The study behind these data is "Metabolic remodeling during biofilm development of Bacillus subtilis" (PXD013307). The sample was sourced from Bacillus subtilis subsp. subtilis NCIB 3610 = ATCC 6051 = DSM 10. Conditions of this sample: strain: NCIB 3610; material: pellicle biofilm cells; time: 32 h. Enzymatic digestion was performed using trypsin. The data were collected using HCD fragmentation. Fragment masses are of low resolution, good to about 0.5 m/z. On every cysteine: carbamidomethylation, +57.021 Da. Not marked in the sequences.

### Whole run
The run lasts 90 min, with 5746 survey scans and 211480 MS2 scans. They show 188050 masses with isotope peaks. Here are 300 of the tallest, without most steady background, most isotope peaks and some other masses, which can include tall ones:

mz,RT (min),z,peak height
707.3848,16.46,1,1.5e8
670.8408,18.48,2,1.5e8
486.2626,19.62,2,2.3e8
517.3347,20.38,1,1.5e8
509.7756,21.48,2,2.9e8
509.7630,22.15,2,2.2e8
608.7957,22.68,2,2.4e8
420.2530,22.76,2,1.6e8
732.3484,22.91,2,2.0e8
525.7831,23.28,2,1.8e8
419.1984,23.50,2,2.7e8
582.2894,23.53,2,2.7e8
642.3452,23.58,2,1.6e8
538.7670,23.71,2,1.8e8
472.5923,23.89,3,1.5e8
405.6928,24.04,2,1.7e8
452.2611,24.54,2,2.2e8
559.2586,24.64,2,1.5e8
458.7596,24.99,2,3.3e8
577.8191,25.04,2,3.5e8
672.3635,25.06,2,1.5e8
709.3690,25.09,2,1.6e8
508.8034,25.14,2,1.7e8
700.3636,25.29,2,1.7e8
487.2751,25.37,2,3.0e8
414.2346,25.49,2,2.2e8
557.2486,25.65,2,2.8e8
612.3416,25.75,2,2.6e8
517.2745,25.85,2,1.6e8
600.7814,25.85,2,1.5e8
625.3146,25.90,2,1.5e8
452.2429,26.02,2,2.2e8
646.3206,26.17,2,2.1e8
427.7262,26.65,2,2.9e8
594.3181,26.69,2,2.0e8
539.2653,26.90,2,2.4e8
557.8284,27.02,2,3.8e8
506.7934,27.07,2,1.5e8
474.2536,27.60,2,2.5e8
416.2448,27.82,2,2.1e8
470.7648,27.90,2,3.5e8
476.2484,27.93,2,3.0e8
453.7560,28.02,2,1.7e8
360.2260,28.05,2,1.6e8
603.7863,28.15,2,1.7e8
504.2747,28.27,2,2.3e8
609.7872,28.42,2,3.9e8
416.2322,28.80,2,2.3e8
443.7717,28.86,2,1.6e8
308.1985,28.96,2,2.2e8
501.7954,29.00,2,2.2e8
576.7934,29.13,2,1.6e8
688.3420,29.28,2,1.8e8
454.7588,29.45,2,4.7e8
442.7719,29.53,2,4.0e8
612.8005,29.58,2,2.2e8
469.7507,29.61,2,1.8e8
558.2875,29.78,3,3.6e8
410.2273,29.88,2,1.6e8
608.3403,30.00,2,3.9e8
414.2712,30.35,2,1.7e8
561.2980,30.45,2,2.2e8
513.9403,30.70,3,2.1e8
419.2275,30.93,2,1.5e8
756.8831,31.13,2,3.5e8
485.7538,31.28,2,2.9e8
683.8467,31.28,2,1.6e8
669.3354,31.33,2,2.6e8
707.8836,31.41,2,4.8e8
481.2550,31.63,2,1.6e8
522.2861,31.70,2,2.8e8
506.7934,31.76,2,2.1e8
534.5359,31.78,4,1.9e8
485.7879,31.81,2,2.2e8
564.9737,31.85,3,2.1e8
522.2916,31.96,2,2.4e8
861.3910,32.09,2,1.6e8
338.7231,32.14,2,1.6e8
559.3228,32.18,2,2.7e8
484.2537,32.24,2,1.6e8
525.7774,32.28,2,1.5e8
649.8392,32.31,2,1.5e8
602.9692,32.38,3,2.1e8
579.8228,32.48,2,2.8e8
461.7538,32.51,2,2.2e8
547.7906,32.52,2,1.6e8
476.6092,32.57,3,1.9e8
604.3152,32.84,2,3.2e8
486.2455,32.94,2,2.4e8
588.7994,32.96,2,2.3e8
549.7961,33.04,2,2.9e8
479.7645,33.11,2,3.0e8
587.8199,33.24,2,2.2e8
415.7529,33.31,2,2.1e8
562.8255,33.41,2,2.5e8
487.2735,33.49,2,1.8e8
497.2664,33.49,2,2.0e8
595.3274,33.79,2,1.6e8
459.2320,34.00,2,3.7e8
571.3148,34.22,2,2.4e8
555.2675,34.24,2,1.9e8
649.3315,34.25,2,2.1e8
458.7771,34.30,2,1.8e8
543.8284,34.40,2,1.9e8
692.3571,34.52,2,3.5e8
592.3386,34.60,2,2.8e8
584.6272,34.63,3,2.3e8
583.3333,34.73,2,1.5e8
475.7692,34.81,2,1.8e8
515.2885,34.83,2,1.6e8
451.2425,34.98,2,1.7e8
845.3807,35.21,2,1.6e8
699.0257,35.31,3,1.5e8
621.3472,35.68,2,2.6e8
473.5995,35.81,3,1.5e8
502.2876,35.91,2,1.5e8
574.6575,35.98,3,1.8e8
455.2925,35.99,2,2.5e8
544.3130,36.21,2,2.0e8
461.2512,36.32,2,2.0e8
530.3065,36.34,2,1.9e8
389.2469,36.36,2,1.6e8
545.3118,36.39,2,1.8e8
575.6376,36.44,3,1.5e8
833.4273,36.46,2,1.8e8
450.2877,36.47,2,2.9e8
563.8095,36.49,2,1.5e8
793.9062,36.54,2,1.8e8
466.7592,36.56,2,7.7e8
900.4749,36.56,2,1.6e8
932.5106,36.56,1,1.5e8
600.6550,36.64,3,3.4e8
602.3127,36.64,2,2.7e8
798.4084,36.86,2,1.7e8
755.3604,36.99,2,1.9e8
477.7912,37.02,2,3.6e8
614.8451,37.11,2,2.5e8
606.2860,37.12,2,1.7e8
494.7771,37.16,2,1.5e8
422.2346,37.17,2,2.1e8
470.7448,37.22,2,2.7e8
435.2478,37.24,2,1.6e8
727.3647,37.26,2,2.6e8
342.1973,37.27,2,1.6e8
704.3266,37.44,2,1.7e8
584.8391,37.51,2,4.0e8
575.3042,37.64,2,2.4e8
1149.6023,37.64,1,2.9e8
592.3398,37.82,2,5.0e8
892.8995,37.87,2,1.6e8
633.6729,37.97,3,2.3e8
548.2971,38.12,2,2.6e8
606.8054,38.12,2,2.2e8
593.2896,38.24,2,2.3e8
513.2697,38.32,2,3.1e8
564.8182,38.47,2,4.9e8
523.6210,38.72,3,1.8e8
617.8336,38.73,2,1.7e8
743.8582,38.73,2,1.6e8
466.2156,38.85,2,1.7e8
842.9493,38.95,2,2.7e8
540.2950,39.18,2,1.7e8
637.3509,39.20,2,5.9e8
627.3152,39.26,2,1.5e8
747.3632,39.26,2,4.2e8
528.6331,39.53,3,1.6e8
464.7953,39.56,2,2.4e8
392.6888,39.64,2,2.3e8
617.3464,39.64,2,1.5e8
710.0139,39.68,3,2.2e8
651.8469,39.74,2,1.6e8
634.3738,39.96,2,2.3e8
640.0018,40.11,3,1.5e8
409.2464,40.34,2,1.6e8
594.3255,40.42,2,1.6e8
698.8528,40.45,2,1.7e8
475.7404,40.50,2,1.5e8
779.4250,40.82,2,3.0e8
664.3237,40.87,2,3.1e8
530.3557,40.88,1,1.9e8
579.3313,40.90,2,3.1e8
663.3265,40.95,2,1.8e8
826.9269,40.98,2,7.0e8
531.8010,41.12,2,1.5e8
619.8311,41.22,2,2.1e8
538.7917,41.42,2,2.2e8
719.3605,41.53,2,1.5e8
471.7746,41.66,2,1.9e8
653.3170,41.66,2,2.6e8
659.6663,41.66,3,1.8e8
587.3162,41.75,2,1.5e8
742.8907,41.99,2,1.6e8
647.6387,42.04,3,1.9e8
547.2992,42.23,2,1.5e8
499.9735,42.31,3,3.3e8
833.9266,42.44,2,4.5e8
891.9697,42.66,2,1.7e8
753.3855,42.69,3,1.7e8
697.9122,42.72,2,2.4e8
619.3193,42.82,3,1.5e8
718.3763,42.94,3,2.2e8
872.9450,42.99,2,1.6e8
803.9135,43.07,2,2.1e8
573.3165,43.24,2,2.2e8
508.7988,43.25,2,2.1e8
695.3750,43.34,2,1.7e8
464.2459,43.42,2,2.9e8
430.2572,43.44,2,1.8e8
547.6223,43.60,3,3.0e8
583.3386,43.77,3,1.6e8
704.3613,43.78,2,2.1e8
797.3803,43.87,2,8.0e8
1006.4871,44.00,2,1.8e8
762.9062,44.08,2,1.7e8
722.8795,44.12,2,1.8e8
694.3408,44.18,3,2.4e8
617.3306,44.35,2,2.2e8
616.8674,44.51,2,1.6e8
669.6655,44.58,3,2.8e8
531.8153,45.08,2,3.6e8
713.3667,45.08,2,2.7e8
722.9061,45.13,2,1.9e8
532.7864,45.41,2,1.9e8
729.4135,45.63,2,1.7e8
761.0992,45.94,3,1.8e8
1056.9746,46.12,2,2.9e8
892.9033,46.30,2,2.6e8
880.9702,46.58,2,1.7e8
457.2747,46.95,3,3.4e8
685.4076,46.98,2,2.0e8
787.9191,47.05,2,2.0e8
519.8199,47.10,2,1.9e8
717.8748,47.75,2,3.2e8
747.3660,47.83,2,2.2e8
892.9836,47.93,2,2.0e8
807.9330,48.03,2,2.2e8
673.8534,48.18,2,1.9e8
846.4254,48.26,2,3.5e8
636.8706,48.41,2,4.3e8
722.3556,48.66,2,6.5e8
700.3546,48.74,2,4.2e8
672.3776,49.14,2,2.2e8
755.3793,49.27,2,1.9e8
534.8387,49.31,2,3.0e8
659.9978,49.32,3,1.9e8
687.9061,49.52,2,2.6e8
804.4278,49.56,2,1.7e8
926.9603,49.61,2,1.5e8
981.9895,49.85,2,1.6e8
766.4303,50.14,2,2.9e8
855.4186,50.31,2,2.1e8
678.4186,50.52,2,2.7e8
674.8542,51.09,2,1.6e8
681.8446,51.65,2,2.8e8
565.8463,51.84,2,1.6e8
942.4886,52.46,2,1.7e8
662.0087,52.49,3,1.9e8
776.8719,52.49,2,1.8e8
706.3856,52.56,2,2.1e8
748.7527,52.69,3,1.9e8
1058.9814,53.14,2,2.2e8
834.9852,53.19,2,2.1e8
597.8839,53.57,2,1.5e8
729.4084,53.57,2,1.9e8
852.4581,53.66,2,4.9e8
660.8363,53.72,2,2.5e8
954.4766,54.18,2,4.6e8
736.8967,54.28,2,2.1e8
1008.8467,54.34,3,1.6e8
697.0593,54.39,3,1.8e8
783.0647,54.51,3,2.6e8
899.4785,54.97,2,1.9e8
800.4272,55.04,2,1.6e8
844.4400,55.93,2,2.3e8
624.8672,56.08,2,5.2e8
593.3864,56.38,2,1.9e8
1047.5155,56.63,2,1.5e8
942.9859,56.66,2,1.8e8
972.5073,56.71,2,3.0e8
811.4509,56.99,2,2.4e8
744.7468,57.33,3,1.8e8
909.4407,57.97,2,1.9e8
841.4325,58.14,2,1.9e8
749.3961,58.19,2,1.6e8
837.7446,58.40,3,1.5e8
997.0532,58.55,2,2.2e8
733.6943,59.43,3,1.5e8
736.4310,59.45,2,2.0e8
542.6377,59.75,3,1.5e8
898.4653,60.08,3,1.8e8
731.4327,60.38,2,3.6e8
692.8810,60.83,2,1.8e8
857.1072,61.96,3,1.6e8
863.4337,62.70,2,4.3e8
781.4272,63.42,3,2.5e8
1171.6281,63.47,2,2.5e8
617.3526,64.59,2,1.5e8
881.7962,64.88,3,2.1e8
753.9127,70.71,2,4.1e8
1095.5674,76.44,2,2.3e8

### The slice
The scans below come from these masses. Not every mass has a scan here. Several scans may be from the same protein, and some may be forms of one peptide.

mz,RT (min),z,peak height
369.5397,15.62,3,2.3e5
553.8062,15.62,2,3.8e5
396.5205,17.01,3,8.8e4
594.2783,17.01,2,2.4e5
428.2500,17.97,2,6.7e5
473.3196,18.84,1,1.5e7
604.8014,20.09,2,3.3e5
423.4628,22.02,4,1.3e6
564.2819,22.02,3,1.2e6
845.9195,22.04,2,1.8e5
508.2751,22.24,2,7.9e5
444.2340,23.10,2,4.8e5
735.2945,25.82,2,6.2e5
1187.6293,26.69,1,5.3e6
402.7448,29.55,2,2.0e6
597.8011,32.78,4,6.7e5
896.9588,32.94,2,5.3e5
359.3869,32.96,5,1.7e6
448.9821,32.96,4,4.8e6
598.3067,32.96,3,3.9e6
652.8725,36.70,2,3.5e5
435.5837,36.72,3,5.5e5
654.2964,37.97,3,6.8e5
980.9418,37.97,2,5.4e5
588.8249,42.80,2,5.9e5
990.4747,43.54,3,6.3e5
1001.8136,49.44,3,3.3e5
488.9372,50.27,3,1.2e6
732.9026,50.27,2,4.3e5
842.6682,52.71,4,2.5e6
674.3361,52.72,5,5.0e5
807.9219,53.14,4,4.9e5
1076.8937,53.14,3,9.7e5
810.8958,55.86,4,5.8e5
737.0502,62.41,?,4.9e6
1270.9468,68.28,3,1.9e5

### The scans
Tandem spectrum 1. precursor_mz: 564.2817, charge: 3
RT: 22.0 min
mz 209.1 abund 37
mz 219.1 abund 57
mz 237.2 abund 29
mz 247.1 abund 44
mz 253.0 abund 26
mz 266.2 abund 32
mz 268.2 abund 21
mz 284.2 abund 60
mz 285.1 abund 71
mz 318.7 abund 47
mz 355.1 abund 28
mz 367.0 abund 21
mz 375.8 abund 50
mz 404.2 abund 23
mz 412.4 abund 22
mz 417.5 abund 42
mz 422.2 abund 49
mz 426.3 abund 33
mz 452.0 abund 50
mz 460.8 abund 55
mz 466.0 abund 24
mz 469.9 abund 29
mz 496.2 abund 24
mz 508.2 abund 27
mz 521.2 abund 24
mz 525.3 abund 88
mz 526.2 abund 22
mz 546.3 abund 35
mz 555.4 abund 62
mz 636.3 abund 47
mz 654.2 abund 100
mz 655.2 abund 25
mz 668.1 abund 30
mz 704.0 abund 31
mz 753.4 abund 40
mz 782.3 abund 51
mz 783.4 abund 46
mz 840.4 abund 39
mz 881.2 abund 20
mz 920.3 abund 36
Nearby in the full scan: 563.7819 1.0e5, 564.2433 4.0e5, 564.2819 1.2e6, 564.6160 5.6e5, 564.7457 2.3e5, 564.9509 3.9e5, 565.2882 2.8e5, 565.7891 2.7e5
Assignments: 284.2 is y2, 355.1 is y3, 525.3 is y5, 654.2 is y6, 753.4 is y7, 840.4 is y8, 704.0 is y13 2+, 285.1 is b2, 422.2 is b3, 521.2 is b4, 375.8 is b6 2+, 426.3 is b7 2+, 508.2 is y5-NH3, 404.2 is b3-H2O, 469.9 is b8 2+ or y13 3+, 526.2 is y5 13C, 655.2 is y6 13C
Best match: FHHVNDTSVEGLAHK (99%)
From: Carbamoyl phosphate synthase arginine-specific small chain (carA, P36838)

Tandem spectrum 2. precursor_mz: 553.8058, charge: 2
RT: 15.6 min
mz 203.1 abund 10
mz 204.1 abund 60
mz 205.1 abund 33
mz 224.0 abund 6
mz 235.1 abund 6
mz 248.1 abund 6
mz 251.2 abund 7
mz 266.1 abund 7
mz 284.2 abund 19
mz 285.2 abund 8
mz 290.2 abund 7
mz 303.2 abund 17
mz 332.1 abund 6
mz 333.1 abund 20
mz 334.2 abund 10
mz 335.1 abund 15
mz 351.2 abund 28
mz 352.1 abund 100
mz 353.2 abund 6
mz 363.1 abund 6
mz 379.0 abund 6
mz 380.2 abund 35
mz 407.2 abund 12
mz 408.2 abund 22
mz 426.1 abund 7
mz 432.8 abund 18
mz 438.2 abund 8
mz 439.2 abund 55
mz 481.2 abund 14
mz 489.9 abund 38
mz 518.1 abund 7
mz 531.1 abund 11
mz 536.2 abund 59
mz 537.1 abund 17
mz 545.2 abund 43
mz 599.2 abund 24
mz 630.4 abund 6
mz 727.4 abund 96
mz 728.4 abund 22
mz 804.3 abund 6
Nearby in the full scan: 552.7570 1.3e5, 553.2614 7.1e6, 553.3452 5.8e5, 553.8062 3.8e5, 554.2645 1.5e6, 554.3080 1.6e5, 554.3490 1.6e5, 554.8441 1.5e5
Assignments: 303.2 is y2, 531.1 is y4, 630.4 is y5, 727.4 is y6, 432.8 is y7 2+, 489.9 is y8 2+, 380.2 is b4, 804.3 is b8, 363.1 is b4-NH3, 352.1 is a4, 545.2 is p-H2O 2+, 728.4 is y6 13C
Best match: GANHPVIDRK (99%)
From: Carbamoyl phosphate synthase arginine-specific small chain (carA, P36838)

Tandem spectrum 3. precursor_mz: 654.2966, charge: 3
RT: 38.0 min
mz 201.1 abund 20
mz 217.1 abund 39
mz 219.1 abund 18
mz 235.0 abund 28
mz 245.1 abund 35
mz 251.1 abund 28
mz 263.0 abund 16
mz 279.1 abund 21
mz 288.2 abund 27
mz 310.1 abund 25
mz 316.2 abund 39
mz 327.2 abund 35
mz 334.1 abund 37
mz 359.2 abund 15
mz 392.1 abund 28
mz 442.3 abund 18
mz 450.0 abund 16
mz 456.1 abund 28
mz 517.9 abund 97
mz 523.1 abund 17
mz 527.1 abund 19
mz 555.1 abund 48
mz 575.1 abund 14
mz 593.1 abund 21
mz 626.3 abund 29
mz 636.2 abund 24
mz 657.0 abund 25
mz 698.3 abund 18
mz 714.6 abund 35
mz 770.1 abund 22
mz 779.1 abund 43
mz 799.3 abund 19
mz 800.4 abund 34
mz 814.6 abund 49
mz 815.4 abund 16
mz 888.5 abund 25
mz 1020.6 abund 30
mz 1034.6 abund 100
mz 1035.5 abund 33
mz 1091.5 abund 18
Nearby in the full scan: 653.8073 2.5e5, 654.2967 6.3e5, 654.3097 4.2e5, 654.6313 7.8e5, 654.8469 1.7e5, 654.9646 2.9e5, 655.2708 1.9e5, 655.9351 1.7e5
Assignments: 310.1 is y2, 593.1 is y4, 1034.6 is y8, 517.9 is y8 2+, 657.0 is y10 2+, 714.6 is y11 2+, 779.1 is y12 2+, 814.6 is y13 2+, 334.1 is b3, 575.1 is y9 2+ or y4-H2O, 1035.5 is y8 13C
Best match: ADFAEDYDPTSRPWYK (99%)
From: Methyl-accepting chemotaxis protein McpC (mcpC, P54576)

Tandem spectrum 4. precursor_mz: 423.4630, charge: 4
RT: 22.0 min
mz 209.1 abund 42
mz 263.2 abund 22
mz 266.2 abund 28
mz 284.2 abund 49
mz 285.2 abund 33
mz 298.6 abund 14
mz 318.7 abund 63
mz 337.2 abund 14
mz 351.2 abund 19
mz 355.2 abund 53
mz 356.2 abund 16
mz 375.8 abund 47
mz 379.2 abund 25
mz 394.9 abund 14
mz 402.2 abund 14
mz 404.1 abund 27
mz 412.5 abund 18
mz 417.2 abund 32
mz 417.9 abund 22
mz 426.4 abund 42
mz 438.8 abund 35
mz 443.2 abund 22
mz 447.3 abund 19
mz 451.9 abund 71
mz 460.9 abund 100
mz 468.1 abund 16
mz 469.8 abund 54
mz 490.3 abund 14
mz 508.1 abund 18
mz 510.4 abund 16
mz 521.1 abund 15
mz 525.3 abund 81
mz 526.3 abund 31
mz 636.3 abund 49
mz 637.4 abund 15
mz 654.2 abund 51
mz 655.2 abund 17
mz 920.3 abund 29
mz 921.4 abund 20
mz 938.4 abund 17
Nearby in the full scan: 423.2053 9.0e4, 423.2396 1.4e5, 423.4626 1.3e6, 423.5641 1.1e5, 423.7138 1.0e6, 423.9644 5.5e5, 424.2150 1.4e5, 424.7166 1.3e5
The same neutral mass as scan 1, in a different charge state and at about the same time. Recurring here: scan 1's b4, b6 2+, b7 2+, y2, y3, y5 and y6.
Assignments: 284.2 is y2, 355.2 is y3, 468.1 is y4, 525.3 is y5, 263.2 is y5 2+, 654.2 is y6, 521.1 is b4, 375.8 is b6 2+, 426.4 is b7 2+, 938.4 is b8, 266.2 is y2-H2O, 337.2 is y3-H2O, 404.1 is b3-H2O, 417.2 is b7-H2O 2+, 460.9 is b8-H2O 2+, 510.4 is b9-H2O 2+, 469.8 is b8 2+ or y13 3+, 356.2 is y3 13C, 526.3 is y5 13C, 655.2 is y6 13C
Best match: FHHVNDTSVEGLAHK (99%)
From: Carbamoyl phosphate synthase arginine-specific small chain (carA, P36838)

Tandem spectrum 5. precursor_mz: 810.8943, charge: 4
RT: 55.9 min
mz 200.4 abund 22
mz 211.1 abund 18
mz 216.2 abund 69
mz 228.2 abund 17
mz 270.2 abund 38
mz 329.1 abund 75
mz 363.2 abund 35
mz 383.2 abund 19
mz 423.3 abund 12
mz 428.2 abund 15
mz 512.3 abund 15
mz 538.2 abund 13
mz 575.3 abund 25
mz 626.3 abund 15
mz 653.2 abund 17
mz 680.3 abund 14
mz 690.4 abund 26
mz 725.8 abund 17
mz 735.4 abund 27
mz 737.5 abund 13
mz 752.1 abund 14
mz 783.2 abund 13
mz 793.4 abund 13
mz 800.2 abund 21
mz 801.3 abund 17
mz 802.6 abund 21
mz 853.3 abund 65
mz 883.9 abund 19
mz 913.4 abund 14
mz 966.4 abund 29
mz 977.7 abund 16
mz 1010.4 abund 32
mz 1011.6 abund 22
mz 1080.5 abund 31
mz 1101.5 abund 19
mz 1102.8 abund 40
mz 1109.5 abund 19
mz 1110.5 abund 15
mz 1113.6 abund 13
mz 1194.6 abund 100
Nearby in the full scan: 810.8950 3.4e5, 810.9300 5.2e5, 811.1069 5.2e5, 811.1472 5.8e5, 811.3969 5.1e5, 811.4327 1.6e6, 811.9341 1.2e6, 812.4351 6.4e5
Assignments: 423.3 is y3, 538.2 is y4, 653.2 is y5, 800.2 is y6, 913.4 is y7, 883.9 is y15 2+, 1101.5 is y19 2+, 977.7 is y25 3+, 1010.4 is y26 3+, 211.1 is b2, 783.2 is y6-NH3, 737.5 is b13 2+ or b7-H2O
Best match: LPVMSVQFHPEAHPGPAESEWIFDDYLK at M+1 (90%)
From: Carbamoyl phosphate synthase arginine-specific small chain (carA, P36838)

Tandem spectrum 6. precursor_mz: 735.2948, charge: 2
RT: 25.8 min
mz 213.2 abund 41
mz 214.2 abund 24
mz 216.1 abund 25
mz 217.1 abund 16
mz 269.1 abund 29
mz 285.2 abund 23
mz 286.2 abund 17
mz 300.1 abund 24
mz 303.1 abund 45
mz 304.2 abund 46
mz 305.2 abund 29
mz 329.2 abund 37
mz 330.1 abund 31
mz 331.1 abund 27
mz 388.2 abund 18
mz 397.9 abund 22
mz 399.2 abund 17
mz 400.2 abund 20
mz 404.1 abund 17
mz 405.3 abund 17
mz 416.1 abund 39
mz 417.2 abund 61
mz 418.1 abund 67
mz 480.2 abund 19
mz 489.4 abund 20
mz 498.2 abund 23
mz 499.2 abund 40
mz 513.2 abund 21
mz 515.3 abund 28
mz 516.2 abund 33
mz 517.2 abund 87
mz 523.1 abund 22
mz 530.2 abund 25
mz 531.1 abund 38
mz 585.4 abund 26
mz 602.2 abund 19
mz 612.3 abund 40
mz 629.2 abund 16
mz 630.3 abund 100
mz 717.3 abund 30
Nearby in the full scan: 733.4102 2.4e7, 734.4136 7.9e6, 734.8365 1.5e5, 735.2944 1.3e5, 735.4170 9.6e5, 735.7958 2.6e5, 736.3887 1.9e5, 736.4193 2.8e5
Assignments: 269.1 is b2, 629.2 is b5
Best match: MHCAENCIFCK (60%)
From: Protein hit (hit, O07513), if the peptide is right

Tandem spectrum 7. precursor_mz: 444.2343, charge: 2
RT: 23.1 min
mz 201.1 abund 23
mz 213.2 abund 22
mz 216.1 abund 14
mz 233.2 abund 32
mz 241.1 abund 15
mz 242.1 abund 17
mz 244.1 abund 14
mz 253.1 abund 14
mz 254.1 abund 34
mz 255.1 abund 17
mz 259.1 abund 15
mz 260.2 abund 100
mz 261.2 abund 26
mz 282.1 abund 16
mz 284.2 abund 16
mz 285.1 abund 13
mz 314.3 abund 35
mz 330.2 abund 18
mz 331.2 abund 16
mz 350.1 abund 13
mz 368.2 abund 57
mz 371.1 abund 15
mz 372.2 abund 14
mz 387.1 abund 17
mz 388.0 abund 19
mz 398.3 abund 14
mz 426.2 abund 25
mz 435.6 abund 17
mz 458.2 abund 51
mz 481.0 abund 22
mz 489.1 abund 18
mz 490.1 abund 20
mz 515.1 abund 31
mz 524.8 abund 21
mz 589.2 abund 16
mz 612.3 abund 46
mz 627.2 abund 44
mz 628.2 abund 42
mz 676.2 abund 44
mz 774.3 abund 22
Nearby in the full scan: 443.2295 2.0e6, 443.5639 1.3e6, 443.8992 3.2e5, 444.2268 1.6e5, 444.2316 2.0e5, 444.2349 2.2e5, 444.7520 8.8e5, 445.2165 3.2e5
Assignments: 260.2 is y2, 490.1 is y4, 627.2 is y5, 314.3 is y5 2+, 774.3 is y6, 398.3 is b3, 242.1 is y2-H2O, 233.2 is a2
Best match: LFHDDIK (80%)
From: Methyl-accepting chemotaxis protein McpC (mcpC, P54576), if the peptide is right

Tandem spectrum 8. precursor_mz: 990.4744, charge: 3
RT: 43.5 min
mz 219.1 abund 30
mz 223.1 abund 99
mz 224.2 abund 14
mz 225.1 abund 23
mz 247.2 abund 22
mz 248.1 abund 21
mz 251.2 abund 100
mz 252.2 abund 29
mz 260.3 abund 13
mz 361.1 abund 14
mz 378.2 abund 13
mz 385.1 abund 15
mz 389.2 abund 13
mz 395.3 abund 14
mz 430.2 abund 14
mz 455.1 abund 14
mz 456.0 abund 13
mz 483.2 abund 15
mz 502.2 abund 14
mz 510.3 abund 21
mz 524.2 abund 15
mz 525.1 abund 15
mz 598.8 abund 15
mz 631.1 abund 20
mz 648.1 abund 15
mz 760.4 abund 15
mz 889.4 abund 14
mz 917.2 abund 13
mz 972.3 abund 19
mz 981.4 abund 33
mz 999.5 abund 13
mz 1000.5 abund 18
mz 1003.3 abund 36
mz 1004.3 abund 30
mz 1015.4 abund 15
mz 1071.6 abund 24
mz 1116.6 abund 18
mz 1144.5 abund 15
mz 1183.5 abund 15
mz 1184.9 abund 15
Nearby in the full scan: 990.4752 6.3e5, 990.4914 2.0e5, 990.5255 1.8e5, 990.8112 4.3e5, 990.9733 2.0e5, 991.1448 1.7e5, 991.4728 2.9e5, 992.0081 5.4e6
Assignments: 389.2 is y3, 502.2 is y4, 760.4 is y6, 889.4 is y7, 1003.3 is y8, 1116.6 is y9, 247.2 is b2, 378.2 is b3, 648.1 is b11 2+, 1015.4 is b9-NH3, 219.1 is a2
Best match: VFMTSQNHSYVVDEQSINEEELTIR at M+1 (80%); else VFMTSQN(+0.98)HSYVVDEQSINEEELTIR (10%)
The extra dalton could be deamidation or an isotope peak.
From: Carbamoyl phosphate synthase arginine-specific small chain (carA, P36838)

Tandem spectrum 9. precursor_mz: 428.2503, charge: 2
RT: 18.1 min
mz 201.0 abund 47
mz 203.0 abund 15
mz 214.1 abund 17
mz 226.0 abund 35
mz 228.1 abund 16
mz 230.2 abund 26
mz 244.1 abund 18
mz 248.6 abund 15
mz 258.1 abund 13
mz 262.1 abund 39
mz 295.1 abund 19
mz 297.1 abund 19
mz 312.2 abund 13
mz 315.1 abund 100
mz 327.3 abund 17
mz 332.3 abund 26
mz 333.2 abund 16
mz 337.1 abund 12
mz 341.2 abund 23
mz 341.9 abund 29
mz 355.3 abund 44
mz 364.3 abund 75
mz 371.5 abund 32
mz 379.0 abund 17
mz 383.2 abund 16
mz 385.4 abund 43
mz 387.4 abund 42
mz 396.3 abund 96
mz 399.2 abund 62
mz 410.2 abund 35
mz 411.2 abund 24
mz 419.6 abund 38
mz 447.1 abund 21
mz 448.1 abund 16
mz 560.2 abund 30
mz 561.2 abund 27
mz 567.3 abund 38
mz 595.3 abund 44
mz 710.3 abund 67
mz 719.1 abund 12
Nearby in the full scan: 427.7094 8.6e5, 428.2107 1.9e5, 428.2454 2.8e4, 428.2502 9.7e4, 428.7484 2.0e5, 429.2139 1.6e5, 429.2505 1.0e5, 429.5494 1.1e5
Assignments: -
Best match: unknown

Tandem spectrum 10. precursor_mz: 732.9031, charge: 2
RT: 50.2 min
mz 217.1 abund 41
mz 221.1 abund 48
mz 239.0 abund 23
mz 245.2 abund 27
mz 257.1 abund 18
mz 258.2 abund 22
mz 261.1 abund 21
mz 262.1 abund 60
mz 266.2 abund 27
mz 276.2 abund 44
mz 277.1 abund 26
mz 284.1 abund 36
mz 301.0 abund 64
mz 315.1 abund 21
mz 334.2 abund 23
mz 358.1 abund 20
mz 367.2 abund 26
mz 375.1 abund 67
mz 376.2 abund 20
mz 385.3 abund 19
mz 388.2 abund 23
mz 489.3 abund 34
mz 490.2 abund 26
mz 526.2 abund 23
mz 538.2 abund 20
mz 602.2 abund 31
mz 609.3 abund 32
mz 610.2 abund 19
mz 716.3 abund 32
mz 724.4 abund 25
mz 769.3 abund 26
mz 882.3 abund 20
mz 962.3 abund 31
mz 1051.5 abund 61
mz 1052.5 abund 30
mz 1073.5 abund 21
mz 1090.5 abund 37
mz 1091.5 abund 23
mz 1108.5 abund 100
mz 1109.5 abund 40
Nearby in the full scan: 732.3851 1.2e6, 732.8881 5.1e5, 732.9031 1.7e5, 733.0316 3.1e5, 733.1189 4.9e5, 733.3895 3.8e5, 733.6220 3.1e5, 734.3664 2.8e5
Assignments: 276.2 is y2, 1051.5 is y9, 526.2 is y9 2+, 301.0 is b2, 258.2 is y2-H2O, 284.1 is b2-NH3, 1052.5 is y9 13C
Best match: WNIPLLTHVDTR (90%)
From: Carbamoyl phosphate synthase arginine-specific small chain (carA, P36838)

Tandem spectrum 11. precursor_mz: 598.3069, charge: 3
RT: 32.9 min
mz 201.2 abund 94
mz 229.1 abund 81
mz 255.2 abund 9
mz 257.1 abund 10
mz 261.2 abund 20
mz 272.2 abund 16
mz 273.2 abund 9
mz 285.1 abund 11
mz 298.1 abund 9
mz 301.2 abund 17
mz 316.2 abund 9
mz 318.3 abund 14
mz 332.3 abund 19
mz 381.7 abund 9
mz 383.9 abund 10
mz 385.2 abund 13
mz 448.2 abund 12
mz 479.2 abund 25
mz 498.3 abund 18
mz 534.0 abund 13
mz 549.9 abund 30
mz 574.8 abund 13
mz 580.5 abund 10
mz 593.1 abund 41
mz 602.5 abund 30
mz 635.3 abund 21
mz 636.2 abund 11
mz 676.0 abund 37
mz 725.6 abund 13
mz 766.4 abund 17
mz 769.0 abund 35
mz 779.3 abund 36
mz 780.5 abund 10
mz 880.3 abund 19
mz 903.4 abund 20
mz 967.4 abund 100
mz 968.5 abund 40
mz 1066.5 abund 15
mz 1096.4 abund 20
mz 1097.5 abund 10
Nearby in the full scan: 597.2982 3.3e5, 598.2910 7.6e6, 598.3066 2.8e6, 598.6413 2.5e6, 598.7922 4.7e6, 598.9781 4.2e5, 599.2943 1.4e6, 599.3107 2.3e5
Assignments: 272.2 is y2, 385.2 is y3, 498.3 is y4, 635.3 is y5, 318.3 is y5 2+, 766.4 is y6, 383.9 is y6 2+, 903.4 is y7, 1066.5 is y8, 534.0 is y8 2+, 602.5 is y9 2+, 676.0 is y10 2+, 725.6 is y11 2+, 769.0 is y12 2+, 574.8 is y14 3+, 257.1 is b3, 229.1 is a3, 636.2 is y5 13C
Best match: AGQSVFHYHMHIIPR (99%)
From: Protein hit (hit, O07513)

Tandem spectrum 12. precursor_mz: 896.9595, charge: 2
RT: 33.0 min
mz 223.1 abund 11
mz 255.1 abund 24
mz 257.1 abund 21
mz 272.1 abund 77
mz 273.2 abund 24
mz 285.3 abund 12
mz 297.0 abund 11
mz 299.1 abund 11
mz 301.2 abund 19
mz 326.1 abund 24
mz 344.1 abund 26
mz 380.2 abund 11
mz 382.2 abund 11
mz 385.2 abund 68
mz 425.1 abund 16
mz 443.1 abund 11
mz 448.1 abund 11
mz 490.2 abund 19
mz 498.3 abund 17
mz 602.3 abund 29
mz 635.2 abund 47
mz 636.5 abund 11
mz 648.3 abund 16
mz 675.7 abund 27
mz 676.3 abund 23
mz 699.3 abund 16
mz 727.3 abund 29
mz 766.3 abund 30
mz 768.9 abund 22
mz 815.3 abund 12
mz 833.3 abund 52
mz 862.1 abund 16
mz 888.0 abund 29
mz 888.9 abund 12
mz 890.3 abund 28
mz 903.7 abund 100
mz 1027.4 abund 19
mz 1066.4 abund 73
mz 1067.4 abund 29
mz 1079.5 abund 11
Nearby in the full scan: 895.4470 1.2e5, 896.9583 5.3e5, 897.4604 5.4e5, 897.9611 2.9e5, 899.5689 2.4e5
The same neutral mass as scan 11, at another charge and at about the same time. The peaks in common include scan 11's y3, y4, y5, y6, y7, y8, y9 2+ and y12 2+.
Assignments: 272.1 is y2, 385.2 is y3, 498.3 is y4, 635.2 is y5, 766.3 is y6, 903.7 is y7, 1066.4 is y8, 602.3 is y9 2+, 768.9 is y12 2+, 833.3 is y13 2+, 257.1 is b3, 344.1 is b4, 443.1 is b5, 727.3 is b7, 890.3 is b8, 1027.4 is b9, 648.3 is b11 2+, 255.1 is y2-NH3, 326.1 is b4-H2O, 425.1 is b5-H2O, 888.0 is p-H2O 2+, 1067.4 is y8 13C
Best match: AGQSVFHYHMHIIPR (99%)
From: Protein hit (hit, O07513)

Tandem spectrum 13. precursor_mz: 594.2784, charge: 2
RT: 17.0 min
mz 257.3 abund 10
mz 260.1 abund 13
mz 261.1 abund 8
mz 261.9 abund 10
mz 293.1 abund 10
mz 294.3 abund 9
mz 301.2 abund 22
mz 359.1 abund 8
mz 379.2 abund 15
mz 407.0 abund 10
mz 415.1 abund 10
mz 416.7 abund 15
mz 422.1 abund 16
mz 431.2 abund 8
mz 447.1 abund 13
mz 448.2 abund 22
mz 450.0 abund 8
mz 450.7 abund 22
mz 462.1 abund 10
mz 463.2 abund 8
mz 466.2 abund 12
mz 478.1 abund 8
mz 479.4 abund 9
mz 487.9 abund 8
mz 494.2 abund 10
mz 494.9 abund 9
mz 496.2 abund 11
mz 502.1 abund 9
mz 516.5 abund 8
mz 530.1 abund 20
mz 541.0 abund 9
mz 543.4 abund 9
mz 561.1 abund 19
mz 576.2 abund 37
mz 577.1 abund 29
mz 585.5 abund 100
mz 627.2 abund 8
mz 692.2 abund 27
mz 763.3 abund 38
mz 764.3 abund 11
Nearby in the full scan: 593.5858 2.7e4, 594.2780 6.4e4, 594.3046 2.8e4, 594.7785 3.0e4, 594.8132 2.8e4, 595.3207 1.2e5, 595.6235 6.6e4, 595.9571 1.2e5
Assignments: 261.9 is y2, 462.1 is y4, 561.1 is y5, 692.2 is y6, 763.3 is y7, 450.7 is y8 2+, 494.2 is y9 2+, 496.2 is b5, 627.2 is b6, 407.0 is b4-H2O, 478.1 is b5-H2O, 260.1 is a3, 585.5 is p-H2O 2+, 764.3 is y7 13C
Best match: EASHAMVEASR (99%)
From: Methyl-accepting chemotaxis protein McpC (mcpC, P54576)

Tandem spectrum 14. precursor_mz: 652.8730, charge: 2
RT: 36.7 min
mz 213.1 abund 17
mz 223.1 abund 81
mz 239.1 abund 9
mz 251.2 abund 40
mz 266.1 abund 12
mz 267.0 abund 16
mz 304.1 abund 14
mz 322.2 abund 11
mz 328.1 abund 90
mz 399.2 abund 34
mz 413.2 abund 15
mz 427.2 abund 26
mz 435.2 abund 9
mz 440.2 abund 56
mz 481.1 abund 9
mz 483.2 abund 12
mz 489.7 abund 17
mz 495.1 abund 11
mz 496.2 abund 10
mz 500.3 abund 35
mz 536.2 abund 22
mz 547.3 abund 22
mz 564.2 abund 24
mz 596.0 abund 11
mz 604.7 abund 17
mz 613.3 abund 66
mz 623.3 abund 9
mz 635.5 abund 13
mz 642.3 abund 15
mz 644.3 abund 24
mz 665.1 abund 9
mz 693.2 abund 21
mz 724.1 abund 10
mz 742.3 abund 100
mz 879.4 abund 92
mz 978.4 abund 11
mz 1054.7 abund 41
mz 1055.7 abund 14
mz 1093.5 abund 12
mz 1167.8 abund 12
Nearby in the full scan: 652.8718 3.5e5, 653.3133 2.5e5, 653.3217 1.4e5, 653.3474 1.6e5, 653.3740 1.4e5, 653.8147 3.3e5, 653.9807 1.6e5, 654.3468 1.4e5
Assignments: 495.1 is y4, 642.3 is y5, 1054.7 is y9, 1167.8 is y10, 251.2 is b2, 322.2 is b3, 435.2 is b4, 304.1 is b3-H2O, 223.1 is a2, 1055.7 is y9 13C
Best match: HIALIDFGYKK (99%)
From: Carbamoyl phosphate synthase arginine-specific small chain (carA, P36838)

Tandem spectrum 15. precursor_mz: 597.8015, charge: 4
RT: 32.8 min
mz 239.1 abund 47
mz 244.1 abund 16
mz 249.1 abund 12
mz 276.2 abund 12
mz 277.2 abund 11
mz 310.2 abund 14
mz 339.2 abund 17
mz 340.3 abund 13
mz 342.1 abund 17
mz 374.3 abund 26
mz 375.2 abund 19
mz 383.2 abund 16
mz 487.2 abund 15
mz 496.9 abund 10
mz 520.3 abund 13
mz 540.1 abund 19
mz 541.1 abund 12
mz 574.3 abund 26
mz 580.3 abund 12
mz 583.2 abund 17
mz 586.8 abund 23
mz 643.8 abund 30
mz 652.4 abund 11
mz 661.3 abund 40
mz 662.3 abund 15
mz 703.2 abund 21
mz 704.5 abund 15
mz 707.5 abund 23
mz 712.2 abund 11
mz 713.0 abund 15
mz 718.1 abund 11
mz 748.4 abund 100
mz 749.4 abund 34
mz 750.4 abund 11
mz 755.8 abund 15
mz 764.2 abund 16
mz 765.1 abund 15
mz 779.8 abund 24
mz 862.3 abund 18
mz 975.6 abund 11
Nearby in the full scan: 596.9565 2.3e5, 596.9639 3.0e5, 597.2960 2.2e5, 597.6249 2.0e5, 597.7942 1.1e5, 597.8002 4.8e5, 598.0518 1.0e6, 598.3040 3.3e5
Assignments: 374.3 is y3, 487.2 is y4, 244.1 is y4 2+, 574.3 is y5, 661.3 is y6, 748.4 is y7, 975.6 is y9, 779.8 is y14 2+, 239.1 is b2, 310.2 is b3, 540.1 is b5, 703.2 is b6, 586.8 is b10 2+, 643.8 is b11 2+, 707.5 is b12 2+, 764.2 is b13 2+, 662.3 is y6 13C, 749.4 is y7 13C
Best match: THADDYKPEDLQNISSSIAKR (99%)
From: Protein hit (hit, O07513)

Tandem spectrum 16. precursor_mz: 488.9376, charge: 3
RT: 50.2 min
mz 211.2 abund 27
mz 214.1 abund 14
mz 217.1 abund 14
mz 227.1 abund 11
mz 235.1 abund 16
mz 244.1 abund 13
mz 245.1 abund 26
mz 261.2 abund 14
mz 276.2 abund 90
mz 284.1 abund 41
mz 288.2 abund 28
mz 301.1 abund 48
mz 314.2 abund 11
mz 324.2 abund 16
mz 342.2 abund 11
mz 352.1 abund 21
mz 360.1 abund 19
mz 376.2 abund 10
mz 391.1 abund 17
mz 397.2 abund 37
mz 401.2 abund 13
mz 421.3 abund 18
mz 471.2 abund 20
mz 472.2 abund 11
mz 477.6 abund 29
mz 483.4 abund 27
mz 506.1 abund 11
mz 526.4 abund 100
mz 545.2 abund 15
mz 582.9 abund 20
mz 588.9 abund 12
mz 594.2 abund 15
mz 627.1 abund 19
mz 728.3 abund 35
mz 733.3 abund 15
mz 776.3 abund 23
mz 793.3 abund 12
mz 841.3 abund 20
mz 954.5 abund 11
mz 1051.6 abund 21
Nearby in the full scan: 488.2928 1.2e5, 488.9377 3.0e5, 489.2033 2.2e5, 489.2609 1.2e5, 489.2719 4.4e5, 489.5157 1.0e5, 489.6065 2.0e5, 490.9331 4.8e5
Same neutral mass as scan 10, in a different charge state and at about the same time. The peaks in common include scan 10's b2, y2, y9 and y9 2+.
Assignments: 276.2 is y2, 391.1 is y3, 314.2 is y5 2+, 728.3 is y6, 841.3 is y7, 421.3 is y7 2+, 954.5 is y8, 477.6 is y8 2+, 1051.6 is y9, 526.4 is y9 2+, 582.9 is y10 2+, 301.1 is b2, 284.1 is b2-NH3, 360.1 is b6-H2O 2+
Best match: WNIPLLTHVDTR (99%)
From: Carbamoyl phosphate synthase arginine-specific small chain (carA, P36838)

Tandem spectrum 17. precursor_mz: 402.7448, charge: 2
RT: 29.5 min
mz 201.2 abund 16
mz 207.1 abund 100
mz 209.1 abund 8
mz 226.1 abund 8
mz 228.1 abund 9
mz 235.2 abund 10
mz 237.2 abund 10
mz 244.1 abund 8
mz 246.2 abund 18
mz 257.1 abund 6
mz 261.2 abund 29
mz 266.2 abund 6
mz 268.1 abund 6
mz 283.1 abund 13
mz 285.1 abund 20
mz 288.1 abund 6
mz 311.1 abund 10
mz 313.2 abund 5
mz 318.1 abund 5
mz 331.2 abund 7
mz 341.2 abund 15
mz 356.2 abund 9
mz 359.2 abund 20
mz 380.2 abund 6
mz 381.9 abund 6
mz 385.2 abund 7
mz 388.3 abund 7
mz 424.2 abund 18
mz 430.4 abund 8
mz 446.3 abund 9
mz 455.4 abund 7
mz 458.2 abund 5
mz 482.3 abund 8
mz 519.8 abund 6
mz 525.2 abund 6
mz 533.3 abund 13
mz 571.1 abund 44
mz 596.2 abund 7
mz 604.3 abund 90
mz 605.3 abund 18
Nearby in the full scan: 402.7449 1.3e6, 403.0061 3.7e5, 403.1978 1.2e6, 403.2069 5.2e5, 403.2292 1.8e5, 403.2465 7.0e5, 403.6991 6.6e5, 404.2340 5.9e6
Assignments: 246.2 is y2, 446.3 is y4, 533.3 is y5, 604.3 is y6, 201.2 is b2, 244.1 is a3, 331.2 is a4, 341.2 is b4-H2O or y3-H2O, 359.2 is y3 or b4, 605.3 is y6 13C
Best match: SIASSLVK (99%)
From: Carbamoyl phosphate synthase arginine-specific small chain (carA, P36838)

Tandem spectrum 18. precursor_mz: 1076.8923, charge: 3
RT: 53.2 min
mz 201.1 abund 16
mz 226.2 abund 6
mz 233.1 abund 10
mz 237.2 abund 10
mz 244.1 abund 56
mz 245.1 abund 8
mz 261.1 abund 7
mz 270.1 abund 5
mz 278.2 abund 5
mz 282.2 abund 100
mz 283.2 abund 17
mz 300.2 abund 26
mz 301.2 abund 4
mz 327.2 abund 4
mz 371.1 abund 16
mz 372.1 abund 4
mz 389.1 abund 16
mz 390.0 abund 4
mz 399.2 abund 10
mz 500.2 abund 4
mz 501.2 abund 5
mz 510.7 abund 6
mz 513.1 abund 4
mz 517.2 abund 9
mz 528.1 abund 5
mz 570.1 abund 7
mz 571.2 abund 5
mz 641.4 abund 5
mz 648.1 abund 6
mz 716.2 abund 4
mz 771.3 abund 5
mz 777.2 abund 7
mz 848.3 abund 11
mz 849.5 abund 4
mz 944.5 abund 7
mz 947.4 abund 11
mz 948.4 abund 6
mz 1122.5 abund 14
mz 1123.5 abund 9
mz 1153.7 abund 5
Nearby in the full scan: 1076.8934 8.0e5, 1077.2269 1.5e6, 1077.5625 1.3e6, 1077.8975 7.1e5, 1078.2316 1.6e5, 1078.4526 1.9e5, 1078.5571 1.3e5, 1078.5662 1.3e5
Assignments: 244.1 is y2, 570.1 is y6, 771.3 is y8, 1153.7 is y12, 201.1 is b2, 300.2 is b3, 399.2 is b4, 226.2 is y2-H2O, 282.2 is b3-H2O, 641.4 is b6-H2O
Best match: VTVVPYQQMEAVYNIKPDGIVLSNGPGDPK (90%)
From: Carbamoyl phosphate synthase arginine-specific small chain (carA, P36838)

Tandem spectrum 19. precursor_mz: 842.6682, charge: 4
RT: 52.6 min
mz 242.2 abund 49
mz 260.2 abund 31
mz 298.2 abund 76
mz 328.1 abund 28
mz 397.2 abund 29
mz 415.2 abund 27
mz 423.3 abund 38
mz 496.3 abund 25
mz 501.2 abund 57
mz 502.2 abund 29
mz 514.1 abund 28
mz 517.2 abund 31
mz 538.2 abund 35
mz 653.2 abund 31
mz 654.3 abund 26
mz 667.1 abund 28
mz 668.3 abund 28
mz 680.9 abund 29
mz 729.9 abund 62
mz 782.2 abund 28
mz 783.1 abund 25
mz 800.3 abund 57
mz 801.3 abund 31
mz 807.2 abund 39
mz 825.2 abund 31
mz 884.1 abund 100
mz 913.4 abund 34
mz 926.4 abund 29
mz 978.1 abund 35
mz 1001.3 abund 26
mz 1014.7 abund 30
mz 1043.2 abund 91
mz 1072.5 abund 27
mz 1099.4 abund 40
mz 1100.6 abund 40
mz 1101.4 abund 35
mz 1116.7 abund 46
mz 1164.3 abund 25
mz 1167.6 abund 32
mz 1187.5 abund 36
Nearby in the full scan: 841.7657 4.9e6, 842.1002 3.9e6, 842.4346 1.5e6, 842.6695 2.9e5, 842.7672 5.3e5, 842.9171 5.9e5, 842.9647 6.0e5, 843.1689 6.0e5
Assignments: 260.2 is y2, 423.3 is y3, 538.2 is y4, 653.2 is y5, 800.3 is y6, 913.4 is y7, 1099.4 is y8, 884.1 is y15 2+, 242.2 is b2, 1167.6 is b10, 782.2 is y6-H2O, 801.3 is y6 13C
Best match: KLPVMSVQFHPEAHPGPAESEWIFDDYLK (90%)
From: Carbamoyl phosphate synthase arginine-specific small chain (carA, P36838)

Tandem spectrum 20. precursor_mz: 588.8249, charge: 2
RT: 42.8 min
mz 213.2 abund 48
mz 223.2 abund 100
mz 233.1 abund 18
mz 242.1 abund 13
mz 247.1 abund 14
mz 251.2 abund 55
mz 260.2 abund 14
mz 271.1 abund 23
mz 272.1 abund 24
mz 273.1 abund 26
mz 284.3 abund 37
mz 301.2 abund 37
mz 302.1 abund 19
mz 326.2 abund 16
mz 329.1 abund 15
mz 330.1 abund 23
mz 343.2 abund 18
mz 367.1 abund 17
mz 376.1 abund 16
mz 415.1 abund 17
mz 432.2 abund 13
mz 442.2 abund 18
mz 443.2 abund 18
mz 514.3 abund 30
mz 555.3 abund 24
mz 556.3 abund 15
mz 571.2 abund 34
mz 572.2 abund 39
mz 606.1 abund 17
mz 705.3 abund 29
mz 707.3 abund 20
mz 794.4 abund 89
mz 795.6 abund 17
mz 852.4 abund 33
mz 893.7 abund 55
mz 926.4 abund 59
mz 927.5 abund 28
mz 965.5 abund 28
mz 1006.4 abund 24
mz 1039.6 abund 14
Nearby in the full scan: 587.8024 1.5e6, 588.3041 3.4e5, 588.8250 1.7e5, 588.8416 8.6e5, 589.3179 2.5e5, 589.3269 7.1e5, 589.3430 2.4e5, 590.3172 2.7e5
Against scan 14, this peptide measures about 128.10 Da lighter. The peaks in common include scan 14's b2. Shifted by that mass: that scan's y4 to 367.1 (y3 here), y5 to 514.3 (y4 here), y9 to 926.4 (y8 here), y10 to 1039.6 (y9 here).
Assignments: 367.1 is y3, 514.3 is y4, 926.4 is y8, 1039.6 is y9, 251.2 is b2, 233.1 is b2-H2O, 223.2 is a2, 927.5 is y8 13C
Best match: HIALIDFGYK (90%)
From: Carbamoyl phosphate synthase arginine-specific small chain (carA, P36838)

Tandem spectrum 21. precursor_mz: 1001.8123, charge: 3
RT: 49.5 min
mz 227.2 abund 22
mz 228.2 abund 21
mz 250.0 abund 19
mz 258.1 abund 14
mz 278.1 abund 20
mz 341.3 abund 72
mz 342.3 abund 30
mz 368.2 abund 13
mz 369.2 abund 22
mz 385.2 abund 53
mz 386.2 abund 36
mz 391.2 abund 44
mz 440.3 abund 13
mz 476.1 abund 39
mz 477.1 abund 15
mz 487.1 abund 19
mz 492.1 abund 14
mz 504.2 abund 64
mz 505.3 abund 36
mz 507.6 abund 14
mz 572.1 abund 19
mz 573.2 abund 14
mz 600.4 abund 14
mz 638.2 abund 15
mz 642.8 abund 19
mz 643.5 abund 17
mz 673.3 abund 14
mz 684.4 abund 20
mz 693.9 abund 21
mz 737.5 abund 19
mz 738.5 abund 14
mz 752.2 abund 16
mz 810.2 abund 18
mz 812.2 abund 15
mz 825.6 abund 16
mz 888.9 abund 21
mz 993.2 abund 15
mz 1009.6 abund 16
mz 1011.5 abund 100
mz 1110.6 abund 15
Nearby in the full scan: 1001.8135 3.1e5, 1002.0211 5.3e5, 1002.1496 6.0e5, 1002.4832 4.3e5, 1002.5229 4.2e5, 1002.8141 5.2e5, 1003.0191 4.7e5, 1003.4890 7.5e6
Assignments: 258.1 is b3, 684.4 is b7, 812.2 is b8, 369.2 is b4-H2O
Best match: EGAEIALQPENVAEQASAQEISTFGDGNK (60%)
From: Carbamoyl phosphate synthase arginine-specific small chain (carA, P36838), if the peptide is right

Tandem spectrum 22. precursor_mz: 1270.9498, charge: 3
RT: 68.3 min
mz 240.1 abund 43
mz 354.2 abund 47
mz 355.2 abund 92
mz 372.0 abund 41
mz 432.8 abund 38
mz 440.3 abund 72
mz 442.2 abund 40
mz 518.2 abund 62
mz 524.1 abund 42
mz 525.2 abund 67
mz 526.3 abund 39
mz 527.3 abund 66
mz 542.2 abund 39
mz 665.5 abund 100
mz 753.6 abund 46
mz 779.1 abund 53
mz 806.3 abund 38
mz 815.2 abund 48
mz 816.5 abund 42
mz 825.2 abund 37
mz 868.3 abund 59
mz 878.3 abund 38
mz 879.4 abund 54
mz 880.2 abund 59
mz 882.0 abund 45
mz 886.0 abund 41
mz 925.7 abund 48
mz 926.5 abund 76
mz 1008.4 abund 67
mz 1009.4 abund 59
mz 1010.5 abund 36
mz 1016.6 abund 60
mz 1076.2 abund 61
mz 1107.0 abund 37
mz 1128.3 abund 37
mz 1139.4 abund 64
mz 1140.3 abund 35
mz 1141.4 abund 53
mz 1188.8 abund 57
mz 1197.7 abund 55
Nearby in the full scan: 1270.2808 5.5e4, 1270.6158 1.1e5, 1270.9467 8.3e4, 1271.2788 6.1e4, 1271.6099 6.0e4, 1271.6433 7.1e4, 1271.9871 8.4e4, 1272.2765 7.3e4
Assignments: 880.2 is b17 2+, 926.5 is y16 2+ or b26 3+
Best match: QDLMIQGQNSFASPLAGSNDPKVIHQYCGPTPPDK (50%)
From: Uncharacterized protein YxkA (yxkA, P55185), if the peptide is right

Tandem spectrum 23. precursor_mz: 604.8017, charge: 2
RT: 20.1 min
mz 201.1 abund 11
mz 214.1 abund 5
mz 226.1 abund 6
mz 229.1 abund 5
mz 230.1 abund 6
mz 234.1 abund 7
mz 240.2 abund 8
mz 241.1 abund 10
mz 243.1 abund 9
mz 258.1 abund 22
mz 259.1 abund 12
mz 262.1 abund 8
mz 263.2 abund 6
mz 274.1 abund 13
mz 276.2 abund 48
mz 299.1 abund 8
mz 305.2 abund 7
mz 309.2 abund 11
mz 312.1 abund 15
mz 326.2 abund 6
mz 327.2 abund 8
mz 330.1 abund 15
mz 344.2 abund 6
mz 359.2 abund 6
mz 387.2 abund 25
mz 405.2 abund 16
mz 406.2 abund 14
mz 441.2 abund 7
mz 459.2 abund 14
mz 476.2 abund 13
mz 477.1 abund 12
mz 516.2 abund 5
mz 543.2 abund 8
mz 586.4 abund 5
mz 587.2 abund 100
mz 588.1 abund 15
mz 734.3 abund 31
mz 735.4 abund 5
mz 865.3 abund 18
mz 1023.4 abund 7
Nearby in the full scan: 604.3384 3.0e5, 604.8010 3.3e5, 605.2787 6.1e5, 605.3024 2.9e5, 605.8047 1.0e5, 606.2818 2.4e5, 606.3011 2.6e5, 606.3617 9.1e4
Assignments: 234.1 is y2, 305.2 is y3, 734.3 is y8, 865.3 is y9, 1023.4 is y11, 243.1 is b3, 344.2 is b4, 330.1 is y7-H2O 2+, 226.1 is b3-NH3, 326.2 is b4-H2O, 327.2 is b4-NH3, 735.4 is y8 13C
Best match: ANGTMGATVTASK (99%)
From: Carbamoyl phosphate synthase arginine-specific small chain (carA, P36838)

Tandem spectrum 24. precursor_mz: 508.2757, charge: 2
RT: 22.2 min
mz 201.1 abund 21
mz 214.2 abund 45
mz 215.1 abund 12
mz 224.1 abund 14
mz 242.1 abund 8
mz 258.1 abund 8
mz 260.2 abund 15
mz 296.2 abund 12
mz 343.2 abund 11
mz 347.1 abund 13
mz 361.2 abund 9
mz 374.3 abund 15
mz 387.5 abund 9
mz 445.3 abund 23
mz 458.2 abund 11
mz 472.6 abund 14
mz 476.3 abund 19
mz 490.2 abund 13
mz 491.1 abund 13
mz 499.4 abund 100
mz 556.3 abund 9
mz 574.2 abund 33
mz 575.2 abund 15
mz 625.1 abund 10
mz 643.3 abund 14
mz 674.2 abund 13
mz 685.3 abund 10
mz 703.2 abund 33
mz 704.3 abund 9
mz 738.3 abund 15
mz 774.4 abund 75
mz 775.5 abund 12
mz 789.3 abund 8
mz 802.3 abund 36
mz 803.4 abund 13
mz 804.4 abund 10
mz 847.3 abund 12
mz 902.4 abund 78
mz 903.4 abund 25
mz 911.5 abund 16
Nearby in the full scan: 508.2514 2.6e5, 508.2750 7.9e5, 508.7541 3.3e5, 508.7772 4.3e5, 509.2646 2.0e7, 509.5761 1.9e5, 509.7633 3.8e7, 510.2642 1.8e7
Assignments: 260.2 is y2, 374.3 is y4, 445.3 is y5, 574.2 is y6, 703.2 is y7, 774.4 is y8, 242.1 is b2, 556.3 is y6-H2O, 224.1 is b2-H2O, 296.2 is b3-NH3, 738.3 is b8-H2O, 214.2 is a2, 499.4 is p-H2O 2+, 575.2 is y6 13C, 704.3 is y7 13C, 775.5 is y8 13C
Best match: QIAEEAGGIK (99%)
From: Methyl-accepting chemotaxis protein McpC (mcpC, P54576)

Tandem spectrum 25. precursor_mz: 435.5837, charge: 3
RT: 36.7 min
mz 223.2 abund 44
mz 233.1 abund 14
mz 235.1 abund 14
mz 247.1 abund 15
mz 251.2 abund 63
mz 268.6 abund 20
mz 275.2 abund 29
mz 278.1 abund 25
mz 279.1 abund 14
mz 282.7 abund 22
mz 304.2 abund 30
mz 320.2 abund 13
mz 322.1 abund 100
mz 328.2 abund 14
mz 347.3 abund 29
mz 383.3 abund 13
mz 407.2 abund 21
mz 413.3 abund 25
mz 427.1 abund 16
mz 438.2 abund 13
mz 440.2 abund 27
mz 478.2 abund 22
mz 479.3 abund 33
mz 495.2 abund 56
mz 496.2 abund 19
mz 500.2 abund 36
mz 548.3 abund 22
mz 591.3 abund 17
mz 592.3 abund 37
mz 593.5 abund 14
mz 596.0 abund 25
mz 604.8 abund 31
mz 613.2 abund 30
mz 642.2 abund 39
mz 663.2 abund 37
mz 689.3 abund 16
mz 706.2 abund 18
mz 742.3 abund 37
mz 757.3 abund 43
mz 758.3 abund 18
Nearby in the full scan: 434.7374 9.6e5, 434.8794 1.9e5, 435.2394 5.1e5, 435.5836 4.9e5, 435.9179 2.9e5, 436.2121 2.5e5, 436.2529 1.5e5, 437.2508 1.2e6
Same neutral mass as scan 14, at another charge and at about the same time. Recurring here: that scan's b2, b3, y4 and y5.
Assignments: 275.2 is y2, 438.2 is y3, 495.2 is y4, 642.2 is y5, 757.3 is y6, 251.2 is b2, 322.1 is b3, 548.3 is b5, 663.2 is b6, 478.2 is y4-NH3, 233.1 is b2-H2O, 304.2 is b3-H2O, 223.2 is a2, 496.2 is y4 13C, 758.3 is y6 13C
Best match: HIALIDFGYKK (99%)
From: Carbamoyl phosphate synthase arginine-specific small chain (carA, P36838)

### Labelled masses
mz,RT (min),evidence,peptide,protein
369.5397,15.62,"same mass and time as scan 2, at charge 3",GANHPVIDRK,carA
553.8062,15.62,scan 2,GANHPVIDRK,carA
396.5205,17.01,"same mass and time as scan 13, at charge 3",EASHAMVEASR,mcpC
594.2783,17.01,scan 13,EASHAMVEASR,mcpC
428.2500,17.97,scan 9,unknown,-
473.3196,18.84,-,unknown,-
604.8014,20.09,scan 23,ANGTMGATVTASK,carA
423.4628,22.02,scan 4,FHHVNDTSVEGLAHK,carA
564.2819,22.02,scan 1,FHHVNDTSVEGLAHK,carA
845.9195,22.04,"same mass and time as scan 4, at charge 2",FHHVNDTSVEGLAHK,carA
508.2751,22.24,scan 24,QIAEEAGGIK,mcpC
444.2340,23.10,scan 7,LFHDDIK (uncertain),"mcpC, if the peptide is right"
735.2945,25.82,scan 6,MHCAENCIFCK (uncertain),"hit, if the peptide is right"
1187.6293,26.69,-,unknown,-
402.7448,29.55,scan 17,SIASSLVK,carA
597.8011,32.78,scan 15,THADDYKPEDLQNISSSIAKR,hit
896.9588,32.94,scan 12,AGQSVFHYHMHIIPR,hit
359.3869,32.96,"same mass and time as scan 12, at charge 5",AGQSVFHYHMHIIPR,hit
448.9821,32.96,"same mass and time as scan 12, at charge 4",AGQSVFHYHMHIIPR,hit
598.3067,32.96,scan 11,AGQSVFHYHMHIIPR,hit
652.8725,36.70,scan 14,HIALIDFGYKK,carA
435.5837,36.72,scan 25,HIALIDFGYKK,carA
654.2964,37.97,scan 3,ADFAEDYDPTSRPWYK,mcpC
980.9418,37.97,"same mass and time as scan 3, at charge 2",ADFAEDYDPTSRPWYK,mcpC
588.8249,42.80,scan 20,HIALIDFGYK,carA
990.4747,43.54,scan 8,VFMTSQNHSYVVDEQSINEEELTIR at M+1 (uncertain),carA
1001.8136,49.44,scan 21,EGAEIALQPENVAEQASAQEISTFGDGNK (uncertain),"carA, if the peptide is right"
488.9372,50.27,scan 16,WNIPLLTHVDTR,carA
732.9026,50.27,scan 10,WNIPLLTHVDTR,carA
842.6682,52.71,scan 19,KLPVMSVQFHPEAHPGPAESEWIFDDYLK,carA
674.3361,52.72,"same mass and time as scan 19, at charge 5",KLPVMSVQFHPEAHPGPAESEWIFDDYLK,carA
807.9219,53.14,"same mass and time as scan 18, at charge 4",VTVVPYQQMEAVYNIKPDGIVLSNGPGDPK,carA
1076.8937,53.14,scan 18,VTVVPYQQMEAVYNIKPDGIVLSNGPGDPK,carA
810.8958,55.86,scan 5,LPVMSVQFHPEAHPGPAESEWIFDDYLK at M+1,carA
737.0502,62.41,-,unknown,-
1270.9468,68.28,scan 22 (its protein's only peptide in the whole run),QDLMIQGQNSFASPLAGSNDPKVIHQYCGPTPPDK (only a guess),"yxkA, if the peptide is right (rests on one peptide)"

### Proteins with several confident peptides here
- Scans 1, 2, 4, 5, 8, 10, 14, 16, 17, 18, 19, 20, 23 and 25: 11 peptides of Carbamoyl phosphate synthase arginine-specific small chain (carA, P36838). These scans cover residues 102-113, 121-133, 163-181, 186-215, 260-269 and 273-341 of its 353 residues. Scan 21 may belong here too.
- Scans 3, 13 and 24: 3 peptides of Methyl-accepting chemotaxis protein McpC (mcpC, P54576). These scans cover residues 122-137, 414-423 and 540-550 of its 655 residues. Scan 7 may belong here too.
- Scans 11, 12 and 15: 2 peptides of Protein hit (hit, O07513). These scans cover residues 94-108 and 121-141 of its 145 residues. Scan 6 may belong here too.